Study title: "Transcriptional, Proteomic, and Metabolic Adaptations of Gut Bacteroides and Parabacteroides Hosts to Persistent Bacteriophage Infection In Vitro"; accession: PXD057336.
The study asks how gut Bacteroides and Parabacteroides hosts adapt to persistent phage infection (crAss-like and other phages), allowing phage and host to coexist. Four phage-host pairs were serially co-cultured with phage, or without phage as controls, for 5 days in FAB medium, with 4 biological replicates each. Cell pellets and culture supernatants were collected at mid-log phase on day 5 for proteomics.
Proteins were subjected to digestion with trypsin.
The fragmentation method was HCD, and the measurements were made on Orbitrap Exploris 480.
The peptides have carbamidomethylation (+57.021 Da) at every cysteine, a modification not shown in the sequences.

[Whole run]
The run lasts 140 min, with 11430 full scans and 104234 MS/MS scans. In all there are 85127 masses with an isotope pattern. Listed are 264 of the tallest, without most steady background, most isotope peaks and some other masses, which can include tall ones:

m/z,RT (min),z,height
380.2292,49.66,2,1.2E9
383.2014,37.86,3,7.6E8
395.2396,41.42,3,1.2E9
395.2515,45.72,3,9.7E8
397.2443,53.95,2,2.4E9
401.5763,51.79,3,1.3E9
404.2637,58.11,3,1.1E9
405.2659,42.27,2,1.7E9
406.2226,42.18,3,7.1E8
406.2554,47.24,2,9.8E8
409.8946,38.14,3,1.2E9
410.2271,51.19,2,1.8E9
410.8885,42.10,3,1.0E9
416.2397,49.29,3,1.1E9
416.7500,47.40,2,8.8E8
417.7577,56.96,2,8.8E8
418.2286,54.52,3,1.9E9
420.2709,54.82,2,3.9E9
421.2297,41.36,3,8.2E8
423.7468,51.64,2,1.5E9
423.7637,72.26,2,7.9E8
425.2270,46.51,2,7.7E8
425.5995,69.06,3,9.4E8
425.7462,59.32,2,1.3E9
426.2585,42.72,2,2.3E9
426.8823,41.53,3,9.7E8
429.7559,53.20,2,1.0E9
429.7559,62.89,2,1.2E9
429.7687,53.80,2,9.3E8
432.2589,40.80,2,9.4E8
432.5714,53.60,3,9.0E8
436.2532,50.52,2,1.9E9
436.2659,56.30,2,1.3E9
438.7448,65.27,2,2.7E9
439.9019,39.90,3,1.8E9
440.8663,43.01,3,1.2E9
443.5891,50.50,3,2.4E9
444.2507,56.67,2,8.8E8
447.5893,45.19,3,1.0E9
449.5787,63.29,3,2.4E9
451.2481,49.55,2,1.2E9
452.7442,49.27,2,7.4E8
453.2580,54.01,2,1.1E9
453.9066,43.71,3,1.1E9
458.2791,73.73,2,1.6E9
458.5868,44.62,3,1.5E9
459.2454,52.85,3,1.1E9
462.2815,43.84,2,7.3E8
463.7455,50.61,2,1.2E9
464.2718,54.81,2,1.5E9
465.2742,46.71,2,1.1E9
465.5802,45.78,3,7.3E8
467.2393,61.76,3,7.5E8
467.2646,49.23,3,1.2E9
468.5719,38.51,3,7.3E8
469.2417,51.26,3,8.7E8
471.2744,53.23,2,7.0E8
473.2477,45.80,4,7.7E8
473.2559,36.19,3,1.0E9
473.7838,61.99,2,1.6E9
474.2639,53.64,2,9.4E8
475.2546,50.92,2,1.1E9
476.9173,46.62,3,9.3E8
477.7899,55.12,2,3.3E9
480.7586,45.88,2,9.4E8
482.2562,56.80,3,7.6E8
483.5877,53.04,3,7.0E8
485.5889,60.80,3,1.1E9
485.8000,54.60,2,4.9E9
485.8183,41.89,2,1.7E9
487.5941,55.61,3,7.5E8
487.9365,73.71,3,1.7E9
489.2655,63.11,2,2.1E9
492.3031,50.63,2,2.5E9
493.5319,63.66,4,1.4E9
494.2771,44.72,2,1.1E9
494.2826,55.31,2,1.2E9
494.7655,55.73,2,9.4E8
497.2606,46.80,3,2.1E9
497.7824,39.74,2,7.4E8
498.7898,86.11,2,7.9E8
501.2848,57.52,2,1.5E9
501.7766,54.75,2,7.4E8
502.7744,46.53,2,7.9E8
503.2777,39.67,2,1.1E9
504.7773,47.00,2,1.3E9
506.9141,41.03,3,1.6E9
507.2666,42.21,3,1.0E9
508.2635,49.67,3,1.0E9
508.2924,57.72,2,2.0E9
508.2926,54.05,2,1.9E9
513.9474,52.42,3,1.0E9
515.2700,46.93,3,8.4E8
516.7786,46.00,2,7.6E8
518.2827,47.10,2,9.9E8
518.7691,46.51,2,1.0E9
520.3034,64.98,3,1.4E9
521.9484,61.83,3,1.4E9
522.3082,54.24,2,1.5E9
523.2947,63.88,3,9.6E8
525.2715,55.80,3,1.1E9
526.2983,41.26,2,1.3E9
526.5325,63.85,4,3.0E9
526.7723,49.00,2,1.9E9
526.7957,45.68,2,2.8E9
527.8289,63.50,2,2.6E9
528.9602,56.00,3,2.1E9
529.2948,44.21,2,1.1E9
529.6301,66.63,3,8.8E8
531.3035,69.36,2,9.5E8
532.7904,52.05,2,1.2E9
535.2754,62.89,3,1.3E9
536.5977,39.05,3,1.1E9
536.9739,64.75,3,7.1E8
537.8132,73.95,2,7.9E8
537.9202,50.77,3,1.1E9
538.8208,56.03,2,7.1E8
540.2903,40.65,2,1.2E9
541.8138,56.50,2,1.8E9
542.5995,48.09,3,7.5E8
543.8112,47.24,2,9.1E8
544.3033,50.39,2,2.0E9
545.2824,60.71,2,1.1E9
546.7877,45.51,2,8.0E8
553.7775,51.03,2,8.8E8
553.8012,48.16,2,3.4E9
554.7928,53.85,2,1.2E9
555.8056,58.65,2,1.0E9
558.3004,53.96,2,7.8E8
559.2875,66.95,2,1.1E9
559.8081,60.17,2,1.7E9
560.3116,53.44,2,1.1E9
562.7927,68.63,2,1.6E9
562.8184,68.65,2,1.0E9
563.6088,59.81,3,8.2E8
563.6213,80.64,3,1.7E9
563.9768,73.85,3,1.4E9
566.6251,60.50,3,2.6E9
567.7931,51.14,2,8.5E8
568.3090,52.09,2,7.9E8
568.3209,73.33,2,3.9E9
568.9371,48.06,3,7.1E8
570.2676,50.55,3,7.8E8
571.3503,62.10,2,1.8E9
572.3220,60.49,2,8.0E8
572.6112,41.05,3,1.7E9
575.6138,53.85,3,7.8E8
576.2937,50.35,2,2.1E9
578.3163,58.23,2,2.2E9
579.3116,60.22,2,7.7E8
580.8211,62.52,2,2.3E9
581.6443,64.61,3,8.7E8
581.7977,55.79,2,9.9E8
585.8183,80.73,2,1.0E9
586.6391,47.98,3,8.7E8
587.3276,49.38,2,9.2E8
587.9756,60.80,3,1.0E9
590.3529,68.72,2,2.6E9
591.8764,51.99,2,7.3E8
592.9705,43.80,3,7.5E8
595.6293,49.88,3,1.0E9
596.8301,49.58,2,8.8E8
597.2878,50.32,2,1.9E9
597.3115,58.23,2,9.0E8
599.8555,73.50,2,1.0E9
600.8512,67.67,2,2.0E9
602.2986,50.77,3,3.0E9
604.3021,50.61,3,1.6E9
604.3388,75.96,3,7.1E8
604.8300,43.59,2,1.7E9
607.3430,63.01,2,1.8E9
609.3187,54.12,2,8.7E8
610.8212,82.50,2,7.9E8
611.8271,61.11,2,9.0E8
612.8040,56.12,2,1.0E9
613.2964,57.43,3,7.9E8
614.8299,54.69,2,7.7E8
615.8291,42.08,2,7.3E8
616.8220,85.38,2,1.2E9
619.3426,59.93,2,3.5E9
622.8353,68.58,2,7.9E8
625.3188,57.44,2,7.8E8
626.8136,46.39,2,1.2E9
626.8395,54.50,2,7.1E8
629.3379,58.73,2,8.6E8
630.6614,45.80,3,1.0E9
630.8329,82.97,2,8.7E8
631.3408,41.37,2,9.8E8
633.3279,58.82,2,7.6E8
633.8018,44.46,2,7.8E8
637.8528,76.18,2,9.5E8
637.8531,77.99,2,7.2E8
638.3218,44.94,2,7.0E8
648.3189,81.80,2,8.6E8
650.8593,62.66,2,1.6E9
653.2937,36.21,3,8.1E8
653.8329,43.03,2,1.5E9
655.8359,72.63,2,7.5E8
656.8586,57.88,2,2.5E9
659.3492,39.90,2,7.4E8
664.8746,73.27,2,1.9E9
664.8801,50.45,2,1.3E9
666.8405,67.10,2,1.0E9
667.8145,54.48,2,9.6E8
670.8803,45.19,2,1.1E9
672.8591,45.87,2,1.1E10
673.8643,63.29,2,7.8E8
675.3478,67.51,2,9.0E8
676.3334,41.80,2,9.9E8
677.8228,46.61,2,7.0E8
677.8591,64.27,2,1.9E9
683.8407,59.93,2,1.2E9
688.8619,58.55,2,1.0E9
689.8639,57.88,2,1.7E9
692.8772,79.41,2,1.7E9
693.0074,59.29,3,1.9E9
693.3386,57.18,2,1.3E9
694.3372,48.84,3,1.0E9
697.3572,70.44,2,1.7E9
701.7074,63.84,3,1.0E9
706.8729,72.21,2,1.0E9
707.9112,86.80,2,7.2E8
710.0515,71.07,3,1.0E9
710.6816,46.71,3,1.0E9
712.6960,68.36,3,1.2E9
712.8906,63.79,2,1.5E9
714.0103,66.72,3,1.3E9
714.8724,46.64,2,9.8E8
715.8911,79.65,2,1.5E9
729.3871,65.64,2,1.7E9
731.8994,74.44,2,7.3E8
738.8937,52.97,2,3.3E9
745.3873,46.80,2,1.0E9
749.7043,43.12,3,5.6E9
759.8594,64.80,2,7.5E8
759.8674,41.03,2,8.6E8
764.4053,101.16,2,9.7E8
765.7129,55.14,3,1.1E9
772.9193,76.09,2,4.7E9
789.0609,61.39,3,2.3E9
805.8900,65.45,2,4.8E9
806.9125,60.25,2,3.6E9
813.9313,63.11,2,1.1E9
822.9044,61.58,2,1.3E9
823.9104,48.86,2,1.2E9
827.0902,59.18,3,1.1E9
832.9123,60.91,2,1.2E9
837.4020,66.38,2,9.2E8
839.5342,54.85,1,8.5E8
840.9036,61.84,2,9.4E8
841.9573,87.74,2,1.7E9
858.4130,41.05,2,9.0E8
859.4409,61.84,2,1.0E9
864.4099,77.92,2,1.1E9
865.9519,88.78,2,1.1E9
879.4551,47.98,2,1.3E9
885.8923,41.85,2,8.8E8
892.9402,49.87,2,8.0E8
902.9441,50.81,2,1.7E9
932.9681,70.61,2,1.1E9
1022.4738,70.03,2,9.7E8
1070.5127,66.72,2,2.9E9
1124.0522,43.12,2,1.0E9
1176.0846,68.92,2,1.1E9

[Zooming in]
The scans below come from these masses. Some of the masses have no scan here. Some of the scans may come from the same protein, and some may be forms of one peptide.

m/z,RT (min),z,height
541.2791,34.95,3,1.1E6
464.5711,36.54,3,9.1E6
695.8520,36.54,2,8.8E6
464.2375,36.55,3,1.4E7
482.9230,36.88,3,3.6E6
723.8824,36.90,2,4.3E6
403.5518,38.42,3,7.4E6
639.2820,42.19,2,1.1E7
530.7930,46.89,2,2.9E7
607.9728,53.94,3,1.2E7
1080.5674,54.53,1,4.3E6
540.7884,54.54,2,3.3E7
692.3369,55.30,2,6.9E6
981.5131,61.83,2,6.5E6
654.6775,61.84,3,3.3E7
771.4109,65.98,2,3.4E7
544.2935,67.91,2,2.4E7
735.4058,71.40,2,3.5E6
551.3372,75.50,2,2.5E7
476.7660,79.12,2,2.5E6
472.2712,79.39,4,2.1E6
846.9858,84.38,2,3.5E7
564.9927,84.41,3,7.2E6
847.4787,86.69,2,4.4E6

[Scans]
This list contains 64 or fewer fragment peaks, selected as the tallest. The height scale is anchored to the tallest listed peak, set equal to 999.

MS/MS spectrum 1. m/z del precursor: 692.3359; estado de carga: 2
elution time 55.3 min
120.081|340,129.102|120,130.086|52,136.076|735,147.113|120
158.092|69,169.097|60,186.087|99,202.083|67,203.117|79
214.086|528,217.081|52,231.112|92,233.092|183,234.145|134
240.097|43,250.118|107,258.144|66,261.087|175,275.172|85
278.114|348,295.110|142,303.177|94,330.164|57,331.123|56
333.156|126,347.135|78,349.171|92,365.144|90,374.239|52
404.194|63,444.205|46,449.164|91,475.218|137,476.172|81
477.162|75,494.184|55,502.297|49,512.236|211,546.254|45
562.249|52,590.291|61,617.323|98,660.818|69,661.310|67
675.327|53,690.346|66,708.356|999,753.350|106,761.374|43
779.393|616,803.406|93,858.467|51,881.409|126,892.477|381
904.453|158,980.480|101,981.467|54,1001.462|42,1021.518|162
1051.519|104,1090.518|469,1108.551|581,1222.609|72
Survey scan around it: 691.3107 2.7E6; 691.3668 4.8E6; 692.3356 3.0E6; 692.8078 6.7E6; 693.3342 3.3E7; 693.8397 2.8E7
Candidate sequences:
- NAFAVQYATDQR [0.99]
Labelled peaks: 120.08 immonium F, 136.08 immonium Y, 158.09 a2, 186.09 b2, 303.18 y2, 333.16 b3, 404.19 b4, 590.29 y5, 753.35 y6, 881.41 y7, 980.48 y8, 1051.52 y9
Likely interfering peptide: YNSELAPVYDSK/2 at m/z 693.33, with 147.11 y1, 234.15 y2, 278.11 b2, 349.17 y3, 365.14 b3, 494.18 b4, 512.24 y4, 708.36 y6, 779.39 y7, 892.48 y8, 1021.52 y9, 1108.55 y10

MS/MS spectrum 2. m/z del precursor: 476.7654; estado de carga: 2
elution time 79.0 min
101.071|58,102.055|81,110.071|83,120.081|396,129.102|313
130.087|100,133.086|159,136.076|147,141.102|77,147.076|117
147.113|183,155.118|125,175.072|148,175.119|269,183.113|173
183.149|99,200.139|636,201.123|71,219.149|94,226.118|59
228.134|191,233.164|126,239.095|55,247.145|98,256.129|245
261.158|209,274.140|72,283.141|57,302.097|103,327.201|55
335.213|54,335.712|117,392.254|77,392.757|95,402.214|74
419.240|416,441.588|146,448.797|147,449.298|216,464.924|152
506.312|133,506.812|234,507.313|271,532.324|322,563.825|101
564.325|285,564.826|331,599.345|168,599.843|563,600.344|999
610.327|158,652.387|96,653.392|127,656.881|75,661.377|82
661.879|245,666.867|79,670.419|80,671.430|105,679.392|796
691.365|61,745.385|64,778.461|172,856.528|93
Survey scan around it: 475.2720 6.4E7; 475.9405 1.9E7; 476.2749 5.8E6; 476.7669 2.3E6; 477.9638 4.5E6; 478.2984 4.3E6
Candidate sequences:
- SSVFLPFR [0.99]
Labelled peaks: 120.08 immonium F, 147.08 a2, 175.07 b2, 175.12 y1, 256.13 b3-H2O, 274.14 b3, 402.21 y3-NH3, 419.24 y3, 532.32 y4, 679.39 y5, 778.46 y6

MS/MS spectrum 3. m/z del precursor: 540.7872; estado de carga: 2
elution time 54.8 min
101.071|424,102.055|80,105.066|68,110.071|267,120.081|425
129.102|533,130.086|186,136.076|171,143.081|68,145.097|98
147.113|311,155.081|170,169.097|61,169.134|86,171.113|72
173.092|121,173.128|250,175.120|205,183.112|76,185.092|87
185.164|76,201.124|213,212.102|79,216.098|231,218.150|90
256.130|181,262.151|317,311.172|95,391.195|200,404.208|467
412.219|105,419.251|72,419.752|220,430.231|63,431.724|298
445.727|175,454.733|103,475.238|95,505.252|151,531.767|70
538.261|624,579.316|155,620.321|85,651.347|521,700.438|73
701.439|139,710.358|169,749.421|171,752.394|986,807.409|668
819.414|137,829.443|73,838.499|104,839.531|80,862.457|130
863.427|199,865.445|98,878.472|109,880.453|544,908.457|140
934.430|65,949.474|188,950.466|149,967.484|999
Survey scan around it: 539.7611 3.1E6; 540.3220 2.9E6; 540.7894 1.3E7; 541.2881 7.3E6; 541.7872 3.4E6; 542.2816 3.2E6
Candidate sequences:
- ISQTLFESR [0.99]
Labelled peaks: 101.07 immonium Q, 102.06 immonium E, 120.08 immonium F, 173.13 a2, 175.12 y1, 183.11 b2-H2O, 201.12 b2, 216.10 int(SQ), 262.15 y2, 311.17 b3-H2O, 391.20 y3, 412.22 b4-H2O, 430.23 b4, 431.72 y7-H2O 2+, 475.24 y8-H2O 2+, 538.26 y4, 651.35 y5, 752.39 y6, 863.43 y7-NH3, 880.45 y7, 949.47 y8-H2O, 950.47 y8-NH3, 967.48 y8

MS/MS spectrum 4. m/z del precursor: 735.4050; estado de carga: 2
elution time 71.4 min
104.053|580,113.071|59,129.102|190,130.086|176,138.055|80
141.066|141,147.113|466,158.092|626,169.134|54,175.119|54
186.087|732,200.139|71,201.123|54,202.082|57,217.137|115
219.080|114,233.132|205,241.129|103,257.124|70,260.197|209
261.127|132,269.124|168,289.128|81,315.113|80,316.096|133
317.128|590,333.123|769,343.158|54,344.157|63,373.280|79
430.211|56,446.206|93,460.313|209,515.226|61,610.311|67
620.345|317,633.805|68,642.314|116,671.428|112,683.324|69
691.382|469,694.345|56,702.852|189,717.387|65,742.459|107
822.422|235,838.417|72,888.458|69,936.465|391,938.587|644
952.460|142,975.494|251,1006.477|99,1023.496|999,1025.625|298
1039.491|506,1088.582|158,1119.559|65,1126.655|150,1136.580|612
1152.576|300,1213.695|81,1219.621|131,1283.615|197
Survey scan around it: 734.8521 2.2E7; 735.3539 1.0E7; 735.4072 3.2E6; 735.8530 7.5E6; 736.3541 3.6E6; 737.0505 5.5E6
Candidate sequences:
- AANSTSPVAGVLLGGR [0.90]
Labelled peaks: 158.09 y1-NH3, 175.12 y1, 257.12 b3, 344.16 b4, 671.43 y7, 691.38 y15-NH3 2+, 742.46 y8, 838.42 b10-H2O, 938.59 y10, 1025.63 y11, 1126.66 y12, 1213.70 y13
Likely interfering peptide: NAM[+15.9949]LSNMACSLIK/2 at m/z 734.85, with 147.11 y1, 186.09 b2, 260.20 y2, 333.12 b3, 373.28 y3, 446.21 b4, 460.31 y4, 620.35 y5, 822.42 y7, 936.47 y8, 1023.50 y9, 1136.58 y10, 1283.62 y11

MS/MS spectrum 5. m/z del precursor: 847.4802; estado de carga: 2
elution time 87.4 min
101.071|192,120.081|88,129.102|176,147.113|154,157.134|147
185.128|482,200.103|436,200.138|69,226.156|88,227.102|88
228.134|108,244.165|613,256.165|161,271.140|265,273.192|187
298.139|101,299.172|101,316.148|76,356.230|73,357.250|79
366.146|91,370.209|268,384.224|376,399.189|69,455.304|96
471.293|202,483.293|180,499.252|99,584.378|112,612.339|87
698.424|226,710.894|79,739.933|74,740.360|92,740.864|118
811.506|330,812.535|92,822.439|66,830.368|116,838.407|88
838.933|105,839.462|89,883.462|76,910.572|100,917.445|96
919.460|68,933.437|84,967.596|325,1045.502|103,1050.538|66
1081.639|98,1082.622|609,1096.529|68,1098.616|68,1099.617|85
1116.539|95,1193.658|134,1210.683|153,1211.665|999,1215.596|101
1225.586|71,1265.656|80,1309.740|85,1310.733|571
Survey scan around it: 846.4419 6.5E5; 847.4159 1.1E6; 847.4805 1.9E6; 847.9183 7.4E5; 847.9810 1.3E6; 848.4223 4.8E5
Candidate sequences:
- IAAQVEN[+0.9840]GVLNINLPK [0.99]
Labelled peaks: 101.07 immonium Q, 129.10 y1-H2O, 147.11 y1, 157.13 a2, 185.13 b2, 200.10 int(AQ), 200.14 int(QV-CO), 226.16 y2-H2O, 228.13 int(QV), 244.17 y2, 256.17 b3, 271.14 int(AAQ), 299.17 int(AQV), 356.23 a4, 357.25 y3, 370.21 int(AAQV), 384.22 b4, 471.29 y4, 483.29 b5, 584.38 y5, 612.34 b6, 698.42 y6, 710.89 y13-H2O 2+, 811.51 y7, 883.46 b9, 910.57 y8, 967.60 y9, 1082.62 y10, 1193.66 y11-H2O, 1211.67 y11, 1310.73 y12

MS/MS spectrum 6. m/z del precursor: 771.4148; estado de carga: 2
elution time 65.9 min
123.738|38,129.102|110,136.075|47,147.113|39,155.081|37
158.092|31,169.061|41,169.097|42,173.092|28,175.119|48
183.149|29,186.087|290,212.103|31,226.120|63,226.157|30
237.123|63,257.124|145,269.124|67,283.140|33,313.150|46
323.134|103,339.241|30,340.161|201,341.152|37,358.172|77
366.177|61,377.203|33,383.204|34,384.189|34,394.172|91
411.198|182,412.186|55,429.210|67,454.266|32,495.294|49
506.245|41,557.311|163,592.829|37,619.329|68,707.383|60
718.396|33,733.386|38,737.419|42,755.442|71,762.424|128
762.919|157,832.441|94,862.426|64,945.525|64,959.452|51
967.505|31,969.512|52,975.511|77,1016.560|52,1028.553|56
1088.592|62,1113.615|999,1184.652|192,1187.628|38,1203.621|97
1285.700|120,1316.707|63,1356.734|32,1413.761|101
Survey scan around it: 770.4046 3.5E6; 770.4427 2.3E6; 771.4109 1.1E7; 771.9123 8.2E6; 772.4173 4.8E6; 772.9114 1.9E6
Candidate sequences:
- ANATAPAINVLETEK [0.99]
Labelled peaks: 129.10 y1-H2O, 147.11 y1, 155.08 int(AT-H2O), 158.09 a2, 169.06 b2-NH3, 169.10 int(AP), 173.09 int(AT), 186.09 b2, 257.12 b3, 340.16 b4-H2O, 358.17 b4, 377.20 y3, 411.20 b5-H2O, 412.19 b5-NH3, 429.21 b5, 495.29 int(PAINV), 506.25 y4, 557.31 y10 2+, 592.83 y11 2+, 619.33 y5, 718.40 y6, 832.44 y7, 945.53 y8, 1016.56 y9, 1113.62 y10, 1184.65 y11, 1285.70 y12, 1356.73 y13
Likely interfering peptide: KPIDLLEQESLTR/2 at m/z 771.43, with 175.12 y1, 226.16 b2, 339.24 b3, 454.27 b4, 733.39 y6, 862.43 y7, 975.51 y8, 1088.59 y9, 1203.62 y10, 1316.71 y11, 1413.76 y12

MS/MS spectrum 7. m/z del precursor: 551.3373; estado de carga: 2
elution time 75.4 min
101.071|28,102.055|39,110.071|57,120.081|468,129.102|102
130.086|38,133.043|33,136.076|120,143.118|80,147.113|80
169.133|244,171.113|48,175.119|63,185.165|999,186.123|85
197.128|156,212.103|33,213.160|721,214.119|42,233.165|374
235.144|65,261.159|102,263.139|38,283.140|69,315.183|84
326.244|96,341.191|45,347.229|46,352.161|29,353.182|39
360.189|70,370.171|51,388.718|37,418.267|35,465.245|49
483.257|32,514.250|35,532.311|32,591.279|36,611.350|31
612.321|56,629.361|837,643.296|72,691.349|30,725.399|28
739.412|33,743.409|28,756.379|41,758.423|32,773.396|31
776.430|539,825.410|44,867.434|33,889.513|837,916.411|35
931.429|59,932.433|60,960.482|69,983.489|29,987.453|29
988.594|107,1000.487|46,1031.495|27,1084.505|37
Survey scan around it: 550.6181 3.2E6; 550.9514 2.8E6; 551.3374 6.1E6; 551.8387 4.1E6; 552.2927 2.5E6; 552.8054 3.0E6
Candidate sequences:
- IVIFPNASIK [0.99]
Labelled peaks: 120.08 immonium F, 129.10 y1-H2O, 130.09 y1-NH3, 147.11 y1, 185.17 a2, 212.10 int(PN), 213.16 b2, 233.17 int(IF-CO), 261.16 int(IF), 283.14 int(PNA), 315.18 y6 2+, 326.24 b3, 347.23 y3, 370.17 int(PNAS), 388.72 y7 2+, 418.27 y4, 483.26 int(PNASI), 532.31 y5, 611.35 y6-H2O, 629.36 y6, 758.42 y7-H2O, 776.43 y7, 889.51 y8

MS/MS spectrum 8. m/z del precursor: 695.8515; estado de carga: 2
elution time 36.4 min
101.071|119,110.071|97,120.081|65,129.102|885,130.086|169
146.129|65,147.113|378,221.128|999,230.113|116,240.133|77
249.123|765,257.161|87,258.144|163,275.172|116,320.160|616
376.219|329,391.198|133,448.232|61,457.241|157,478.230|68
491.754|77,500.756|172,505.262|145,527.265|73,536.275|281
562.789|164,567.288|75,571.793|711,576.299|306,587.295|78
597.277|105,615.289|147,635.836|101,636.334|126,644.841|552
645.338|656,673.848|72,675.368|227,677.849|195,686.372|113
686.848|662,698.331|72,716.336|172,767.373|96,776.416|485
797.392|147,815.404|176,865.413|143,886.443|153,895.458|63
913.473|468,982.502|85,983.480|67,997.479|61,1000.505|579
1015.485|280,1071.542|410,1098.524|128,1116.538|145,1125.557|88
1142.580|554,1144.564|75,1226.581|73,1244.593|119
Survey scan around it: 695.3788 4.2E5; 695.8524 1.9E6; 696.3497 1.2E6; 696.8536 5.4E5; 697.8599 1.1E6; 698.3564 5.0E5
Candidate sequences:
- TFAASHTVAETQK [0.99]
Labelled peaks: 101.07 immonium Q, 110.07 immonium H, 120.08 immonium F, 129.10 y1-H2O, 130.09 y1-NH3, 147.11 y1, 221.13 a2, 230.11 int(TQ), 249.12 b2, 257.16 y2-H2O, 258.14 y2-NH3, 275.17 y2, 320.16 b3, 376.22 y3, 391.20 b4, 448.23 y8-H2O 2+, 457.24 y8 2+, 478.23 b5, 491.75 y9-H2O 2+, 500.76 y9 2+, 505.26 y4, 527.27 y10-H2O 2+, 536.28 y10 2+, 562.79 y11-H2O 2+, 571.79 y11 2+, 576.30 y5, 587.30 a6, 597.28 b6-H2O, 615.29 b6, 675.37 y6, 686.85 precursor-H2O 2+, 698.33 b7-H2O, 716.34 b7, 776.42 y7, 797.39 b8-H2O, 815.40 b8, 886.44 b9, 895.46 y8-H2O, 913.47 y8, 982.50 y9-H2O, 983.48 y9-NH3, 997.48 b10-H2O, 1000.51 y9, 1015.49 b10, 1071.54 y10, 1098.52 b11-H2O, 1116.54 b11, 1125.56 y11-NH3, 1142.58 y11, 1226.58 b12-H2O, 1244.59 b12

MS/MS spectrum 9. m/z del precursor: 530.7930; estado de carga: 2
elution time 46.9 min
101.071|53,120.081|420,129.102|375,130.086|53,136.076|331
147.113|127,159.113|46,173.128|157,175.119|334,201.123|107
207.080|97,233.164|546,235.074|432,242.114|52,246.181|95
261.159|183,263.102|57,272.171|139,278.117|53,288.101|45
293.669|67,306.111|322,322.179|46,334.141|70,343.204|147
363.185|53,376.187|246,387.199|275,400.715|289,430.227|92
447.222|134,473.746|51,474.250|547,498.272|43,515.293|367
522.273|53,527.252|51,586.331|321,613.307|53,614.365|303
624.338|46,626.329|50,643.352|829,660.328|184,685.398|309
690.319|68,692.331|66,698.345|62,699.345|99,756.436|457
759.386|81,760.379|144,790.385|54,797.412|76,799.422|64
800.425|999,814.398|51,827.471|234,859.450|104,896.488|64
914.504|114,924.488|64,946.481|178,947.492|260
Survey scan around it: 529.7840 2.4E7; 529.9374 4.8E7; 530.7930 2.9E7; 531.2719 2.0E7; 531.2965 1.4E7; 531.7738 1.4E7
Candidate sequences:
- LFDAVKPDR [0.99]
Labelled peaks: 120.08 immonium F, 175.12 y1, 233.16 a2, 261.16 b2, 263.10 int(FD), 334.14 int(FDA), 343.20 y6 2+, 376.19 b3, 387.20 y3, 400.72 y7 2+, 447.22 b4, 474.25 y8 2+, 515.29 y4, 522.27 precursor-NH3 2+, 614.37 y5, 685.40 y6, 800.43 y7, 947.49 y8
Likely interfering peptide: M[+15.9949]SALGPGGLSR/2 at m/z 531.27, with 235.07 b2, 306.11 b3, 586.33 y6, 643.35 y7, 756.44 y8, 827.47 y9, 914.50 y10

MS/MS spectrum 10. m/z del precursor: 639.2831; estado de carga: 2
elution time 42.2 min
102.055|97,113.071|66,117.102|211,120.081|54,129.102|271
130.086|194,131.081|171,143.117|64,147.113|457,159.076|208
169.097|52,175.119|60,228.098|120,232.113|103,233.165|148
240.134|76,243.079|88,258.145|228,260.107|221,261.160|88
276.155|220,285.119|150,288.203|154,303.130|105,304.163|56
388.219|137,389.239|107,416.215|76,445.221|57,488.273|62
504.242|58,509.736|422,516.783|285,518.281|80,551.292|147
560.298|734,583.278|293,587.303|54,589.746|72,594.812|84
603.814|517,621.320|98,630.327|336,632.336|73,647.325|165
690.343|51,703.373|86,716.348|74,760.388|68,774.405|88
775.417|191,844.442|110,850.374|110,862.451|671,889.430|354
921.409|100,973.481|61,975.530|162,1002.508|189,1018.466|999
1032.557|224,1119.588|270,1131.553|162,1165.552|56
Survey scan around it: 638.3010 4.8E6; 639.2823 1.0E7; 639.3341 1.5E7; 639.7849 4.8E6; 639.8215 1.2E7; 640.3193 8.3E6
Candidate sequences:
- VCPACEGTDLR [0.99]
Labelled peaks: 102.06 immonium E, 175.12 y1, 232.11 a2, 260.11 b2, 288.20 y2, 509.74 y9 2+, 589.75 y10 2+, 690.34 y6, 850.37 y7, 921.41 y8, 1018.47 y9
Likely interfering peptide: IFEDAAKAEER/2 at m/z 639.82, with 261.16 b2, 304.16 y2, 504.24 y4, 632.34 y5, 703.37 y6, 1165.55 y10

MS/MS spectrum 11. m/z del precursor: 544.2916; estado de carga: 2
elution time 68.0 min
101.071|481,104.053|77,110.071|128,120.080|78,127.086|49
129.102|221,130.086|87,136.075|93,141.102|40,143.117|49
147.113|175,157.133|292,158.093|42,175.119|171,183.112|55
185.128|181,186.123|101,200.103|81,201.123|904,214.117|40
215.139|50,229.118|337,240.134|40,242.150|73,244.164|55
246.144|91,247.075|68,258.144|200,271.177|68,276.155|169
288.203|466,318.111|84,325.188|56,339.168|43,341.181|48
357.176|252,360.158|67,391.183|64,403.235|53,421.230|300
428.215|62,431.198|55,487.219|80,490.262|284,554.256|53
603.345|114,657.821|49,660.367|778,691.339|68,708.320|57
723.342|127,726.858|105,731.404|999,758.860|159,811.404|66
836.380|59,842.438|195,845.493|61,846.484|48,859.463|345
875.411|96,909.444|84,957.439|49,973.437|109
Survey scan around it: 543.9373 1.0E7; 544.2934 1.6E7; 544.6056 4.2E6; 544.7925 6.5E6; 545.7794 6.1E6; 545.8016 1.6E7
Candidate sequences:
- DLQAGLSDLR [0.99]
Labelled peaks: 101.07 immonium Q, 158.09 y1-NH3, 175.12 y1, 200.10 int(QA), 201.12 a2, 229.12 b2, 240.13 int(GLS-H2O), 242.15 int(LQ), 258.14 int(GLS), 271.18 y2-NH3, 288.20 y2, 339.17 b3-H2O, 357.18 b3, 421.23 y8-H2O 2+, 428.22 b4, 490.26 y4, 603.35 y5, 660.37 y6, 731.40 y7, 842.44 y8-NH3, 859.46 y8
Likely interfering peptide: IAMDLLHQGM[+15.9949]IDEK/3 at m/z 543.94, with 147.11 y1, 185.13 b2, 276.16 y2, 391.18 y3, 431.20 b4, 708.32 y6, 836.38 y7, 973.44 y8

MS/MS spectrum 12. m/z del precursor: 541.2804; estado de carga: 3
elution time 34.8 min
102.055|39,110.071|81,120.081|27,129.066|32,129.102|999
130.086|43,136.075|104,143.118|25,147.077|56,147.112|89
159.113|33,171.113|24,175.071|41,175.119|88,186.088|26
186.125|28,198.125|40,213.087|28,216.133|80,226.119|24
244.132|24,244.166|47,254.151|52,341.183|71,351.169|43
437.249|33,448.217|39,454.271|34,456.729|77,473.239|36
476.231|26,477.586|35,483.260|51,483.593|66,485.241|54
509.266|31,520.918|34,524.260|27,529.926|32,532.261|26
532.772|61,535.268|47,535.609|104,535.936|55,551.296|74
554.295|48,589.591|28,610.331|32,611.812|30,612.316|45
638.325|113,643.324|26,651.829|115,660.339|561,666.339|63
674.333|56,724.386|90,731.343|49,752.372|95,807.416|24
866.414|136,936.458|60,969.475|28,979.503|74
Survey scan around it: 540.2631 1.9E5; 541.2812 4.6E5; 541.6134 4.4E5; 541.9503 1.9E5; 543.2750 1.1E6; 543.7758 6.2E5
Candidate sequences:
- SSKPDKLNNSNYVR [0.99]
Labelled peaks: 136.08 immonium Y, 147.08 a2, 175.07 b2, 175.12 y1, 341.18 int(KPD), 437.25 y3, 483.26 y12 3+, 483.59 y12 3+ iso1, 535.61 precursor-NH3 3+, 551.30 y4, 554.30 y9 2+, 611.81 y10 2+, 612.32 y10 2+ iso1, 638.33 y5, 651.83 y11-NH3 2+, 660.34 y11 2+, 724.39 y12 2+, 752.37 y6, 866.41 y7, 979.50 y8

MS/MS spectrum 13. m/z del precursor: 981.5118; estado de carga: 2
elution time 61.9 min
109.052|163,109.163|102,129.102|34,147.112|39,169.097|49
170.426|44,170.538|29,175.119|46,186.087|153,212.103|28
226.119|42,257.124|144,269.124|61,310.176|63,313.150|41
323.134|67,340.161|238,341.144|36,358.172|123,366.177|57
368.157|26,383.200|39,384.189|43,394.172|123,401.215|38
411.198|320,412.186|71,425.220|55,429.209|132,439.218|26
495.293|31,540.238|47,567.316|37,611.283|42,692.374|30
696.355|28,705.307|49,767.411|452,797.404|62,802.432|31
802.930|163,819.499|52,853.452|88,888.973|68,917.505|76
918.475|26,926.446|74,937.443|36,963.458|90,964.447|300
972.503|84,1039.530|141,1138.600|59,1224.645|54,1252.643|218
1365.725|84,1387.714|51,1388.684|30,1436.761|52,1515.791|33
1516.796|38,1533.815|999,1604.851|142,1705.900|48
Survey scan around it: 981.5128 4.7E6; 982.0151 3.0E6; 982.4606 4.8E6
Against scan 6, this peptide measures about 420.19 Da heavier. Shared peaks include scan 6's b2, b3, b4, b5 and y1. Moved by the same mass: that scan's y3 to 797.40 (y6 here), y4 to 926.45 (y7 here), y5 to 1039.53 (y8 here), y6 to 1138.60 (y9 here), y7 to 1252.64 (y10 here).
Candidate sequences:
- ANATAPAINVLETEKEYK [0.99]
Labelled peaks: 129.10 y1-H2O, 147.11 y1, 169.10 int(AP), 186.09 b2, 257.12 b3, 310.18 y2, 340.16 b4-H2O, 341.14 b4-NH3, 358.17 b4, 401.22 a5, 411.20 b5-H2O, 412.19 b5-NH3, 429.21 b5, 439.22 y3, 495.29 int(PAINV), 567.32 y4, 692.37 b8-H2O, 696.36 y5, 767.41 y13 2+, 797.40 y6, 802.93 y14 2+, 853.45 y15 2+, 888.97 y16 2+, 926.45 y7, 972.50 precursor-H2O 2+, 1039.53 y8, 1138.60 y9, 1252.64 y10, 1365.73 y11, 1436.76 y12, 1516.80 y13-NH3, 1533.82 y13, 1604.85 y14, 1705.90 y15

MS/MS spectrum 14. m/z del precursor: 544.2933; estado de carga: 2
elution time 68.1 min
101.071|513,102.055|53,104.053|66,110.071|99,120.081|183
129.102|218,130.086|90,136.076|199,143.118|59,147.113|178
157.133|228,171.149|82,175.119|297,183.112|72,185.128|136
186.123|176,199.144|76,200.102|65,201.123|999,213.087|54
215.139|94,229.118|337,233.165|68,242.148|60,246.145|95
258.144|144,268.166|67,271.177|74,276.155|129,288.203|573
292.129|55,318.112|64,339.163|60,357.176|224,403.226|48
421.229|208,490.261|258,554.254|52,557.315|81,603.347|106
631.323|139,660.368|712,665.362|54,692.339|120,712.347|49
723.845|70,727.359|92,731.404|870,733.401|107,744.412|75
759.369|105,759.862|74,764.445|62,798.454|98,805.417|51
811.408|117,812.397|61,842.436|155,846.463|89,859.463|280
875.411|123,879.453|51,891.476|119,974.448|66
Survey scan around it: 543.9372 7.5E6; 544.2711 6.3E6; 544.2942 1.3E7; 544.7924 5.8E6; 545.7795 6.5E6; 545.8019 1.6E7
Same precursor as scan 11 and at about the same time. Shared peaks include that scan's b3, y1, y2, y4, y5, y6, y7 and y8.
Candidate sequences:
- DLQAGLSDLR [0.99]
Labelled peaks: 101.07 immonium Q, 175.12 y1, 200.10 int(QA), 201.12 a2, 229.12 b2, 242.15 int(LQ), 258.14 int(GLS), 271.18 y2-NH3, 288.20 y2, 339.16 b3-H2O, 357.18 b3, 403.23 y3, 421.23 y8-H2O 2+, 490.26 y4, 603.35 y5, 660.37 y6, 731.40 y7, 842.44 y8-NH3, 859.46 y8

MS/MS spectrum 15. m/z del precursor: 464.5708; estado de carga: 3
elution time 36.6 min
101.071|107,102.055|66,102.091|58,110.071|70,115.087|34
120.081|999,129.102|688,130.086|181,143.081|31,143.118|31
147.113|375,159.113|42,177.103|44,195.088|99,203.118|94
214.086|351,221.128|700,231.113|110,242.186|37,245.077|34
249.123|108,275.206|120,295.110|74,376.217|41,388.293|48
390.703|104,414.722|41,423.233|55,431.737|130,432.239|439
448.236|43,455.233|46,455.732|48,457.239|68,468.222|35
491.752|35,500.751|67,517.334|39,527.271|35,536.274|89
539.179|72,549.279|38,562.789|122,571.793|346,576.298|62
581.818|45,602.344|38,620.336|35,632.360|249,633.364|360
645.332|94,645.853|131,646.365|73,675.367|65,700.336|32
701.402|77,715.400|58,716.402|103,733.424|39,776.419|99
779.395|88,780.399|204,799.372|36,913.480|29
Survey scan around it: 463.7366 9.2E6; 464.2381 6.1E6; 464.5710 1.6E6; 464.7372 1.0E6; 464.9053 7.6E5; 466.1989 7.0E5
Candidate sequences:
- TFAASHTVAETQK with an M+1 precursor [0.99]
Labelled peaks: 101.07 immonium Q, 102.06 immonium E, 110.07 immonium H, 115.09 int(AA-CO), 120.08 immonium F, 129.10 y1-H2O, 130.09 y1-NH3, 143.08 int(AA), 147.11 y1, 221.13 a2, 231.11 b2-H2O, 249.12 b2, 376.22 y3, 448.24 y8-H2O 2+, 457.24 y8 2+, 491.75 y9-H2O 2+, 500.75 y9 2+, 527.27 y10-H2O 2+, 536.27 y10 2+, 562.79 y11-H2O 2+, 571.79 y11 2+, 576.30 y5, 645.33 y12 2+, 675.37 y6, 776.42 y7, 913.48 y8

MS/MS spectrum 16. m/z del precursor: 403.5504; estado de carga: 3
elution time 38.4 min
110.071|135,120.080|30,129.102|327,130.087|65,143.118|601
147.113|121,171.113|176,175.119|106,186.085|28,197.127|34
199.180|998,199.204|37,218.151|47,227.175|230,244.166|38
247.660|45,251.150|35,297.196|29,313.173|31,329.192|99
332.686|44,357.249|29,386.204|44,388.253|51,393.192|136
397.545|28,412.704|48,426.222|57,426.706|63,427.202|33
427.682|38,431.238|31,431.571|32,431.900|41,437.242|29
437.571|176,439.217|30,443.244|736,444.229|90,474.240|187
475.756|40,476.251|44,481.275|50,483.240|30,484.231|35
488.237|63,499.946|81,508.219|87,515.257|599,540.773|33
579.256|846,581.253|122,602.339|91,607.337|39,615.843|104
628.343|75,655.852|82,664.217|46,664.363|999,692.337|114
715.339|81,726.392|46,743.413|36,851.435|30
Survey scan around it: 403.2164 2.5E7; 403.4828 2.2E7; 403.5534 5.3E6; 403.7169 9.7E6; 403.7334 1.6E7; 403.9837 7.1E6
Candidate sequences:
- DNRTEVHLPK [0.90]
Labelled peaks: 110.07 immonium H, 129.10 y1-H2O, 130.09 y1-NH3, 147.11 y1, 244.17 y2, 247.66 y4 2+, 297.20 y5 2+, 357.25 y3, 397.55 precursor-H2O 3+, 426.71 b7 2+, 474.24 b8-H2O 2+, 481.28 y8-H2O 2+, 483.24 b8 2+, 715.34 b6

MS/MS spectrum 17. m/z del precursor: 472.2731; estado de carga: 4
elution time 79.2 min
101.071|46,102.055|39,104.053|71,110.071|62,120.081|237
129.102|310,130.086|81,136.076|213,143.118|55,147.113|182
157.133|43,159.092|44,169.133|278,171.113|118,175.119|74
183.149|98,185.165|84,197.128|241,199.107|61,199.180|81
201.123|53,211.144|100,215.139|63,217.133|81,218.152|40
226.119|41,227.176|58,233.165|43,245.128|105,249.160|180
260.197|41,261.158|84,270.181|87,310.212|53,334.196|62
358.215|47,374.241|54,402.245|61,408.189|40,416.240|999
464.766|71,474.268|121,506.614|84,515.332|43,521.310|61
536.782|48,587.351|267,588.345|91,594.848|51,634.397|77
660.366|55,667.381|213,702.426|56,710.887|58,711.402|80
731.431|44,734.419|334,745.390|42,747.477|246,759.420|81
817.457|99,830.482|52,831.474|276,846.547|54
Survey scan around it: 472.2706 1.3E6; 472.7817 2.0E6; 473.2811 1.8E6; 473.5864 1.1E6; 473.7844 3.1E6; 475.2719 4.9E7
Candidate sequences:
- VGLVPTMGALHVGHASLVK [0.90]
Labelled peaks: 104.05 immonium M, 110.07 immonium H, 129.10 a2, 130.09 y1-NH3, 147.11 y1, 215.14 y4-NH3 2+, 270.18 b3, 310.21 int(LVP), 474.27 y9 2+, 506.61 y15 3+, 588.35 b12 2+, 594.85 y12 2+, 660.37 y13 2+, 710.89 y14 2+, 711.40 y7, 759.42 y15 2+

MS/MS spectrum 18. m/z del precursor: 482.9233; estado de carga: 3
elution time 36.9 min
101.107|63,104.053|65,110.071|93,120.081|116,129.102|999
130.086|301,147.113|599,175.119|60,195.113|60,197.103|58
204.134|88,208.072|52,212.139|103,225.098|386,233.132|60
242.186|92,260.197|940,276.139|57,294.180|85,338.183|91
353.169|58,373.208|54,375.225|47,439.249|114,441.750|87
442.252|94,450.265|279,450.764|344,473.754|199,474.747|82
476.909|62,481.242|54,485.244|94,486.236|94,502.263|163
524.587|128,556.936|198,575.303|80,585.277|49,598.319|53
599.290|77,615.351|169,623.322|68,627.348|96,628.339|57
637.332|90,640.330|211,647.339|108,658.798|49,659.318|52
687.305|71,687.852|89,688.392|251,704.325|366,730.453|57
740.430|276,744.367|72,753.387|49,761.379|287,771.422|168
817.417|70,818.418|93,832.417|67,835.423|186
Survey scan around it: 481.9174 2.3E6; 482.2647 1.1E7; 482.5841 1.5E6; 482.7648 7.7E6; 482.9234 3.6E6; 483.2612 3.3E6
Candidate sequences:
- SKATNLANSDQIGK [0.90]
Labelled peaks: 101.11 immonium K, 129.10 y1-H2O, 130.09 y1-NH3, 147.11 y1, 204.13 y2, 502.26 b5, 598.32 b6-NH3, 615.35 b6, 647.34 y6, 761.38 y7, 832.42 y8
Likely interfering peptide: KM[+15.9949]LAEDLK/2 at m/z 482.26, with 260.20 y2, 276.14 b2, 375.23 y3, 575.30 y5, 688.39 y6, 704.33 b6, 817.42 b7, 835.42 y7

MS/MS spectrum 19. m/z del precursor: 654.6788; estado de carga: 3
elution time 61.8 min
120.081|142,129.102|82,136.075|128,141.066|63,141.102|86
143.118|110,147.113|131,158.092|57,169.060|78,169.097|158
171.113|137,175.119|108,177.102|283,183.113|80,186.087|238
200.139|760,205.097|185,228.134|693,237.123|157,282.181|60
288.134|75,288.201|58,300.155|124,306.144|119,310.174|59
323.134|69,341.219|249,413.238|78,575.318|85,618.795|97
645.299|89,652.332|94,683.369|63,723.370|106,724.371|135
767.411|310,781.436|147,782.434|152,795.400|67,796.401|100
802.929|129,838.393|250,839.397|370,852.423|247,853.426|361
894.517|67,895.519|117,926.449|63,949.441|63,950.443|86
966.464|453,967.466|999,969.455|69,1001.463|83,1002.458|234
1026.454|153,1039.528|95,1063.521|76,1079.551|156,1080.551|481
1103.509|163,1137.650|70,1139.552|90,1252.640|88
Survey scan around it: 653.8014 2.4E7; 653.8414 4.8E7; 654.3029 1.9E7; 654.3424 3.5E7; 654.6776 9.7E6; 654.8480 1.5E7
Same neutral mass as scan 13, in a different charge state and at about the same time. Recurring here: scan 13's b2, y1, y2, y7, y8, y10, y13 2+ and y14 2+.
Candidate sequences:
- ANATAPAINVLETEKEYK [0.90]
Labelled peaks: 129.10 y1-H2O, 136.08 immonium Y, 147.11 y1, 158.09 a2, 169.06 b2-NH3, 186.09 b2, 310.17 y2, 683.37 y11 2+, 767.41 y13 2+, 802.93 y14 2+, 926.45 y7, 1039.53 y8, 1252.64 y10
Likely interfering peptide: NLINGGYTGELR/2 at m/z 653.84, with 175.12 y1, 228.13 b2, 288.20 y2, 341.22 b3, 575.32 y5, 795.40 y7, 852.42 y8, 966.46 y9, 1079.55 y10

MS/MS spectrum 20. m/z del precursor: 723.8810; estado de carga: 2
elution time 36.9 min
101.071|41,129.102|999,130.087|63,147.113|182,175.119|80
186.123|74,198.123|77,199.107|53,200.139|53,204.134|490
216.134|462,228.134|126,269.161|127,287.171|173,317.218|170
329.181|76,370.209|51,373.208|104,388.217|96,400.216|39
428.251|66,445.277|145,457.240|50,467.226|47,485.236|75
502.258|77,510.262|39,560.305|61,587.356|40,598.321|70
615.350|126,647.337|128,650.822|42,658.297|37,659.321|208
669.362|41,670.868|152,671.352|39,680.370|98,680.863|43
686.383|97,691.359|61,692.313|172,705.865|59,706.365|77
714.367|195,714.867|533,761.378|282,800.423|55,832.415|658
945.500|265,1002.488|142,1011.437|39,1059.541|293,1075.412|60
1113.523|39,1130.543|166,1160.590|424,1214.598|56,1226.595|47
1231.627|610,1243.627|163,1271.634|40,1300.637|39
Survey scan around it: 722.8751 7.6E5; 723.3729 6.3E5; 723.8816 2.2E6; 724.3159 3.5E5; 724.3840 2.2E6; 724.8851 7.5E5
The same neutral mass as scan 18, at another charge and at about the same time. Shared peaks include that scan's b5, b6, y1, y2, y6, y7 and y8.
Candidate sequences:
- SKATNLANSDQIGK [0.99]
Labelled peaks: 101.07 immonium Q, 129.10 y1-H2O, 130.09 y1-NH3, 147.11 y1, 186.12 y2-H2O, 198.12 b2-H2O, 199.11 b2-NH3, 200.14 int(KA), 204.13 y2, 216.13 b2, 228.13 int(NL), 269.16 b3-H2O, 287.17 b3, 317.22 y3, 329.18 int(TNL), 370.21 b4-H2O, 388.22 b4, 400.22 int(ATNL), 428.25 y4-NH3, 445.28 y4, 485.24 b5-NH3, 502.26 b5, 560.31 y5, 598.32 b6-NH3, 615.35 b6, 647.34 y6, 650.82 b13 2+, 669.36 b7-NH3, 680.37 y13 2+, 686.38 b7, 761.38 y7, 800.42 b8, 832.42 y8, 945.50 y9, 1002.49 b10, 1059.54 y10, 1113.52 b11-NH3, 1130.54 b11, 1160.59 y11, 1214.60 y12-NH3, 1226.60 b12-NH3, 1231.63 y12, 1243.63 b12, 1300.64 b13

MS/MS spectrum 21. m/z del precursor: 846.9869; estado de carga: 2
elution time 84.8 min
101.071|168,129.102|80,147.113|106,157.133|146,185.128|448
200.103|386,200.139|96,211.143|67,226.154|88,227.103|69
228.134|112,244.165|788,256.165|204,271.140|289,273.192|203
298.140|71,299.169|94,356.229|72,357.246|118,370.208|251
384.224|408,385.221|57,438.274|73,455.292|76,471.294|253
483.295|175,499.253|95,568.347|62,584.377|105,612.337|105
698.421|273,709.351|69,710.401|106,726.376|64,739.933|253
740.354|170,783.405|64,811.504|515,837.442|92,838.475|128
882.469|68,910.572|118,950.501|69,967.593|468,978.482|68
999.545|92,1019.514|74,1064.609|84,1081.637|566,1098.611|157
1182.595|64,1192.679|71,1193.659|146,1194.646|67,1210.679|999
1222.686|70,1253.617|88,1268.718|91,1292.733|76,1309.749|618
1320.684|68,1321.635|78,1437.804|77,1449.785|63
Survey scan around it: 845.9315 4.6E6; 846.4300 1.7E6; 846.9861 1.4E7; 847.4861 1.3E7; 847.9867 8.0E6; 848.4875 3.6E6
Relative to scan 5, this peptide measures about 0.99 Da lighter. Recurring here: that scan's y2, y3, y4, y5, y6, y7, y8 and y9. Moved by the same mass: scan 5's b9 to 882.47, y10 to 1081.64, y11 to 1210.68, y12 to 1309.75.
Candidate sequences:
- IAAQVENGVLNINLPK [0.99]
Labelled peaks: 101.07 immonium Q, 129.10 y1-H2O, 147.11 y1, 157.13 a2, 185.13 b2, 200.10 int(AQ), 200.14 int(QV-CO), 211.14 int(LP), 226.15 y2-H2O, 228.13 int(QV), 244.17 y2, 256.17 b3, 271.14 int(AAQ), 299.17 int(AQV), 356.23 a4, 357.25 y3, 370.21 int(AAQV), 384.22 b4, 438.27 int(INLP), 471.29 y4, 483.30 b5, 584.38 y5, 612.34 b6, 698.42 y6, 709.35 b7-NH3, 710.40 y13-H2O 2+, 726.38 b7, 783.41 b8, 811.50 y7, 838.48 precursor-NH3 2+, 882.47 b9, 910.57 y8, 967.59 y9, 1064.61 y10-NH3, 1081.64 y10, 1192.68 y11-H2O, 1193.66 y11-NH3, 1210.68 y11, 1222.69 b12, 1292.73 y12-NH3, 1309.75 y12, 1437.80 y13

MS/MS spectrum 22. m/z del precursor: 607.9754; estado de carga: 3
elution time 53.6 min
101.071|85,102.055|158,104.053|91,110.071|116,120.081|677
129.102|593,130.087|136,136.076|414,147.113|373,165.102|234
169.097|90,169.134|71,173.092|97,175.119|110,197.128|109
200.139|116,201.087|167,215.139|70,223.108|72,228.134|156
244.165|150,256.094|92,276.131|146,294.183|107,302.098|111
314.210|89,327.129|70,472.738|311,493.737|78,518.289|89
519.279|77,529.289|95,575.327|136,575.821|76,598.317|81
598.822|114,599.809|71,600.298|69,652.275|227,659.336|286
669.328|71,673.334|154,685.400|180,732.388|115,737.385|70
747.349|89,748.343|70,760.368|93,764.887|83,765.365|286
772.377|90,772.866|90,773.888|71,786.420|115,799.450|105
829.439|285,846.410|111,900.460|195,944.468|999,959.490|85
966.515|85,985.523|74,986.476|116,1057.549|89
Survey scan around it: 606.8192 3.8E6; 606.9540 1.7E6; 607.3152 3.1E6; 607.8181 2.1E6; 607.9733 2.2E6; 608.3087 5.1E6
Candidate sequences:
- FQQTM[+15.9949]ILPDNVDKEK [0.99]
Labelled peaks: 101.07 immonium Q, 102.06 immonium E, 104.05 immonium M, 120.08 immonium F, 129.10 y1-H2O, 130.09 y1-NH3, 147.11 y1, 276.13 b2, 327.13 int(PDN), 472.74 y8 2+, 519.28 y4, 529.29 y9 2+, 652.28 b5, 659.34 y11 2+, 732.39 y6, 747.35 b6-H2O, 748.34 b6-NH3, 764.89 b13-H2O 2+, 765.37 b6, 773.89 b13 2+, 944.47 y8, 1057.55 y9

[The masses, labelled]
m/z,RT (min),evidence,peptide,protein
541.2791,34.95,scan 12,SSKPDKLNNSNYVR,LruC domain-containing protein (A0A4Q5HEG5)
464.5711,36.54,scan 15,TFAASHTVAETQK with an M+1 precursor,panC
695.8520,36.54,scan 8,TFAASHTVAETQK,panC
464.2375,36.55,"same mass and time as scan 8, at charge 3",TFAASHTVAETQK,panC
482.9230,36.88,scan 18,SKATNLANSDQIGK,LruC domain-containing protein (A0A4Q5HEG5)
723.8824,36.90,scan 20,SKATNLANSDQIGK,LruC domain-containing protein (A0A4Q5HEG5)
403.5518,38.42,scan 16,DNRTEVHLPK,LruC domain-containing protein (A0A4Q5HEG5)
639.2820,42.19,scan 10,VCPACEGTDLR,priA
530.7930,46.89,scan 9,LFDAVKPDR,panC
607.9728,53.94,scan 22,FQQTM[+15.9949]ILPDNVDKEK,Hsp20/alpha crystallin family protein (A0A139KQ06)
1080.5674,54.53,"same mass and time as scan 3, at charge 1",ISQTLFESR,panC
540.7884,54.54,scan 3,ISQTLFESR,panC
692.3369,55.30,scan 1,NAFAVQYATDQR,LruC domain-containing protein (A0A4Q5HEG5)
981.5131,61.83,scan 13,ANATAPAINVLETEKEYK,Hsp20/alpha crystallin family protein (A0A139KQ06)
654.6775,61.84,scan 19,ANATAPAINVLETEKEYK,Hsp20/alpha crystallin family protein (A0A139KQ06)
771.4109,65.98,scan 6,ANATAPAINVLETEK,Hsp20/alpha crystallin family protein (A0A139KQ06)
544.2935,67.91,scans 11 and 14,DLQAGLSDLR,panC
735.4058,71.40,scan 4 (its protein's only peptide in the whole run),AANSTSPVAGVLLGGR,Outer membrane protein Omp28 (A0A6N2X4N1) (rests on one peptide)
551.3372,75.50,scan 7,IVIFPNASIK,LruC domain-containing protein (A0A4Q5HEG5)
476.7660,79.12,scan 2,SSVFLPFR,priA
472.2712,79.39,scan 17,VGLVPTMGALHVGHASLVK,panC
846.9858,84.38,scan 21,IAAQVENGVLNINLPK,Hsp20/alpha crystallin family protein (A0A139KQ06)
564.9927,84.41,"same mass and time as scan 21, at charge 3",IAAQVENGVLNINLPK,Hsp20/alpha crystallin family protein (A0A139KQ06)
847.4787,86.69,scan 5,IAAQVEN[+0.9840]GVLNINLPK,Hsp20/alpha crystallin family protein (A0A139KQ06)

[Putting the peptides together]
- Scans 1, 7, 12, 16, 18 and 20: 5 peptides of LruC domain-containing protein (EAJ06_09615, A0A4Q5HEG5, Bacteroides intestinalis). These scans cover residues 211-224, 287-296, 508-519 and 588-611 of its 673 residues.
- Scans 2 and 10: 2 peptides of Replication restart protein PriA (priA, A0A4Q5HK62, Bacteroides intestinalis). These scans cover residues 394-401 and 569-579 of its 823 residues.
- Scans 3, 8, 9, 11, 14, 15 and 17: 5 peptides of Pantothenate synthetase (panC, A0A412P6Q1, Bacteroides intestinalis). These scans cover residues 9-18, 24-42, 135-143 and 202-223 of its 281 residues.
- Scans 5, 6, 13, 19, 21 and 22: 4 peptides of Hsp20/alpha crystallin family protein (HMPREF2531_04983, A0A139KQ06, Bacteroides intestinalis). These scans cover residues 27-44 and 96-126 of its 142 residues.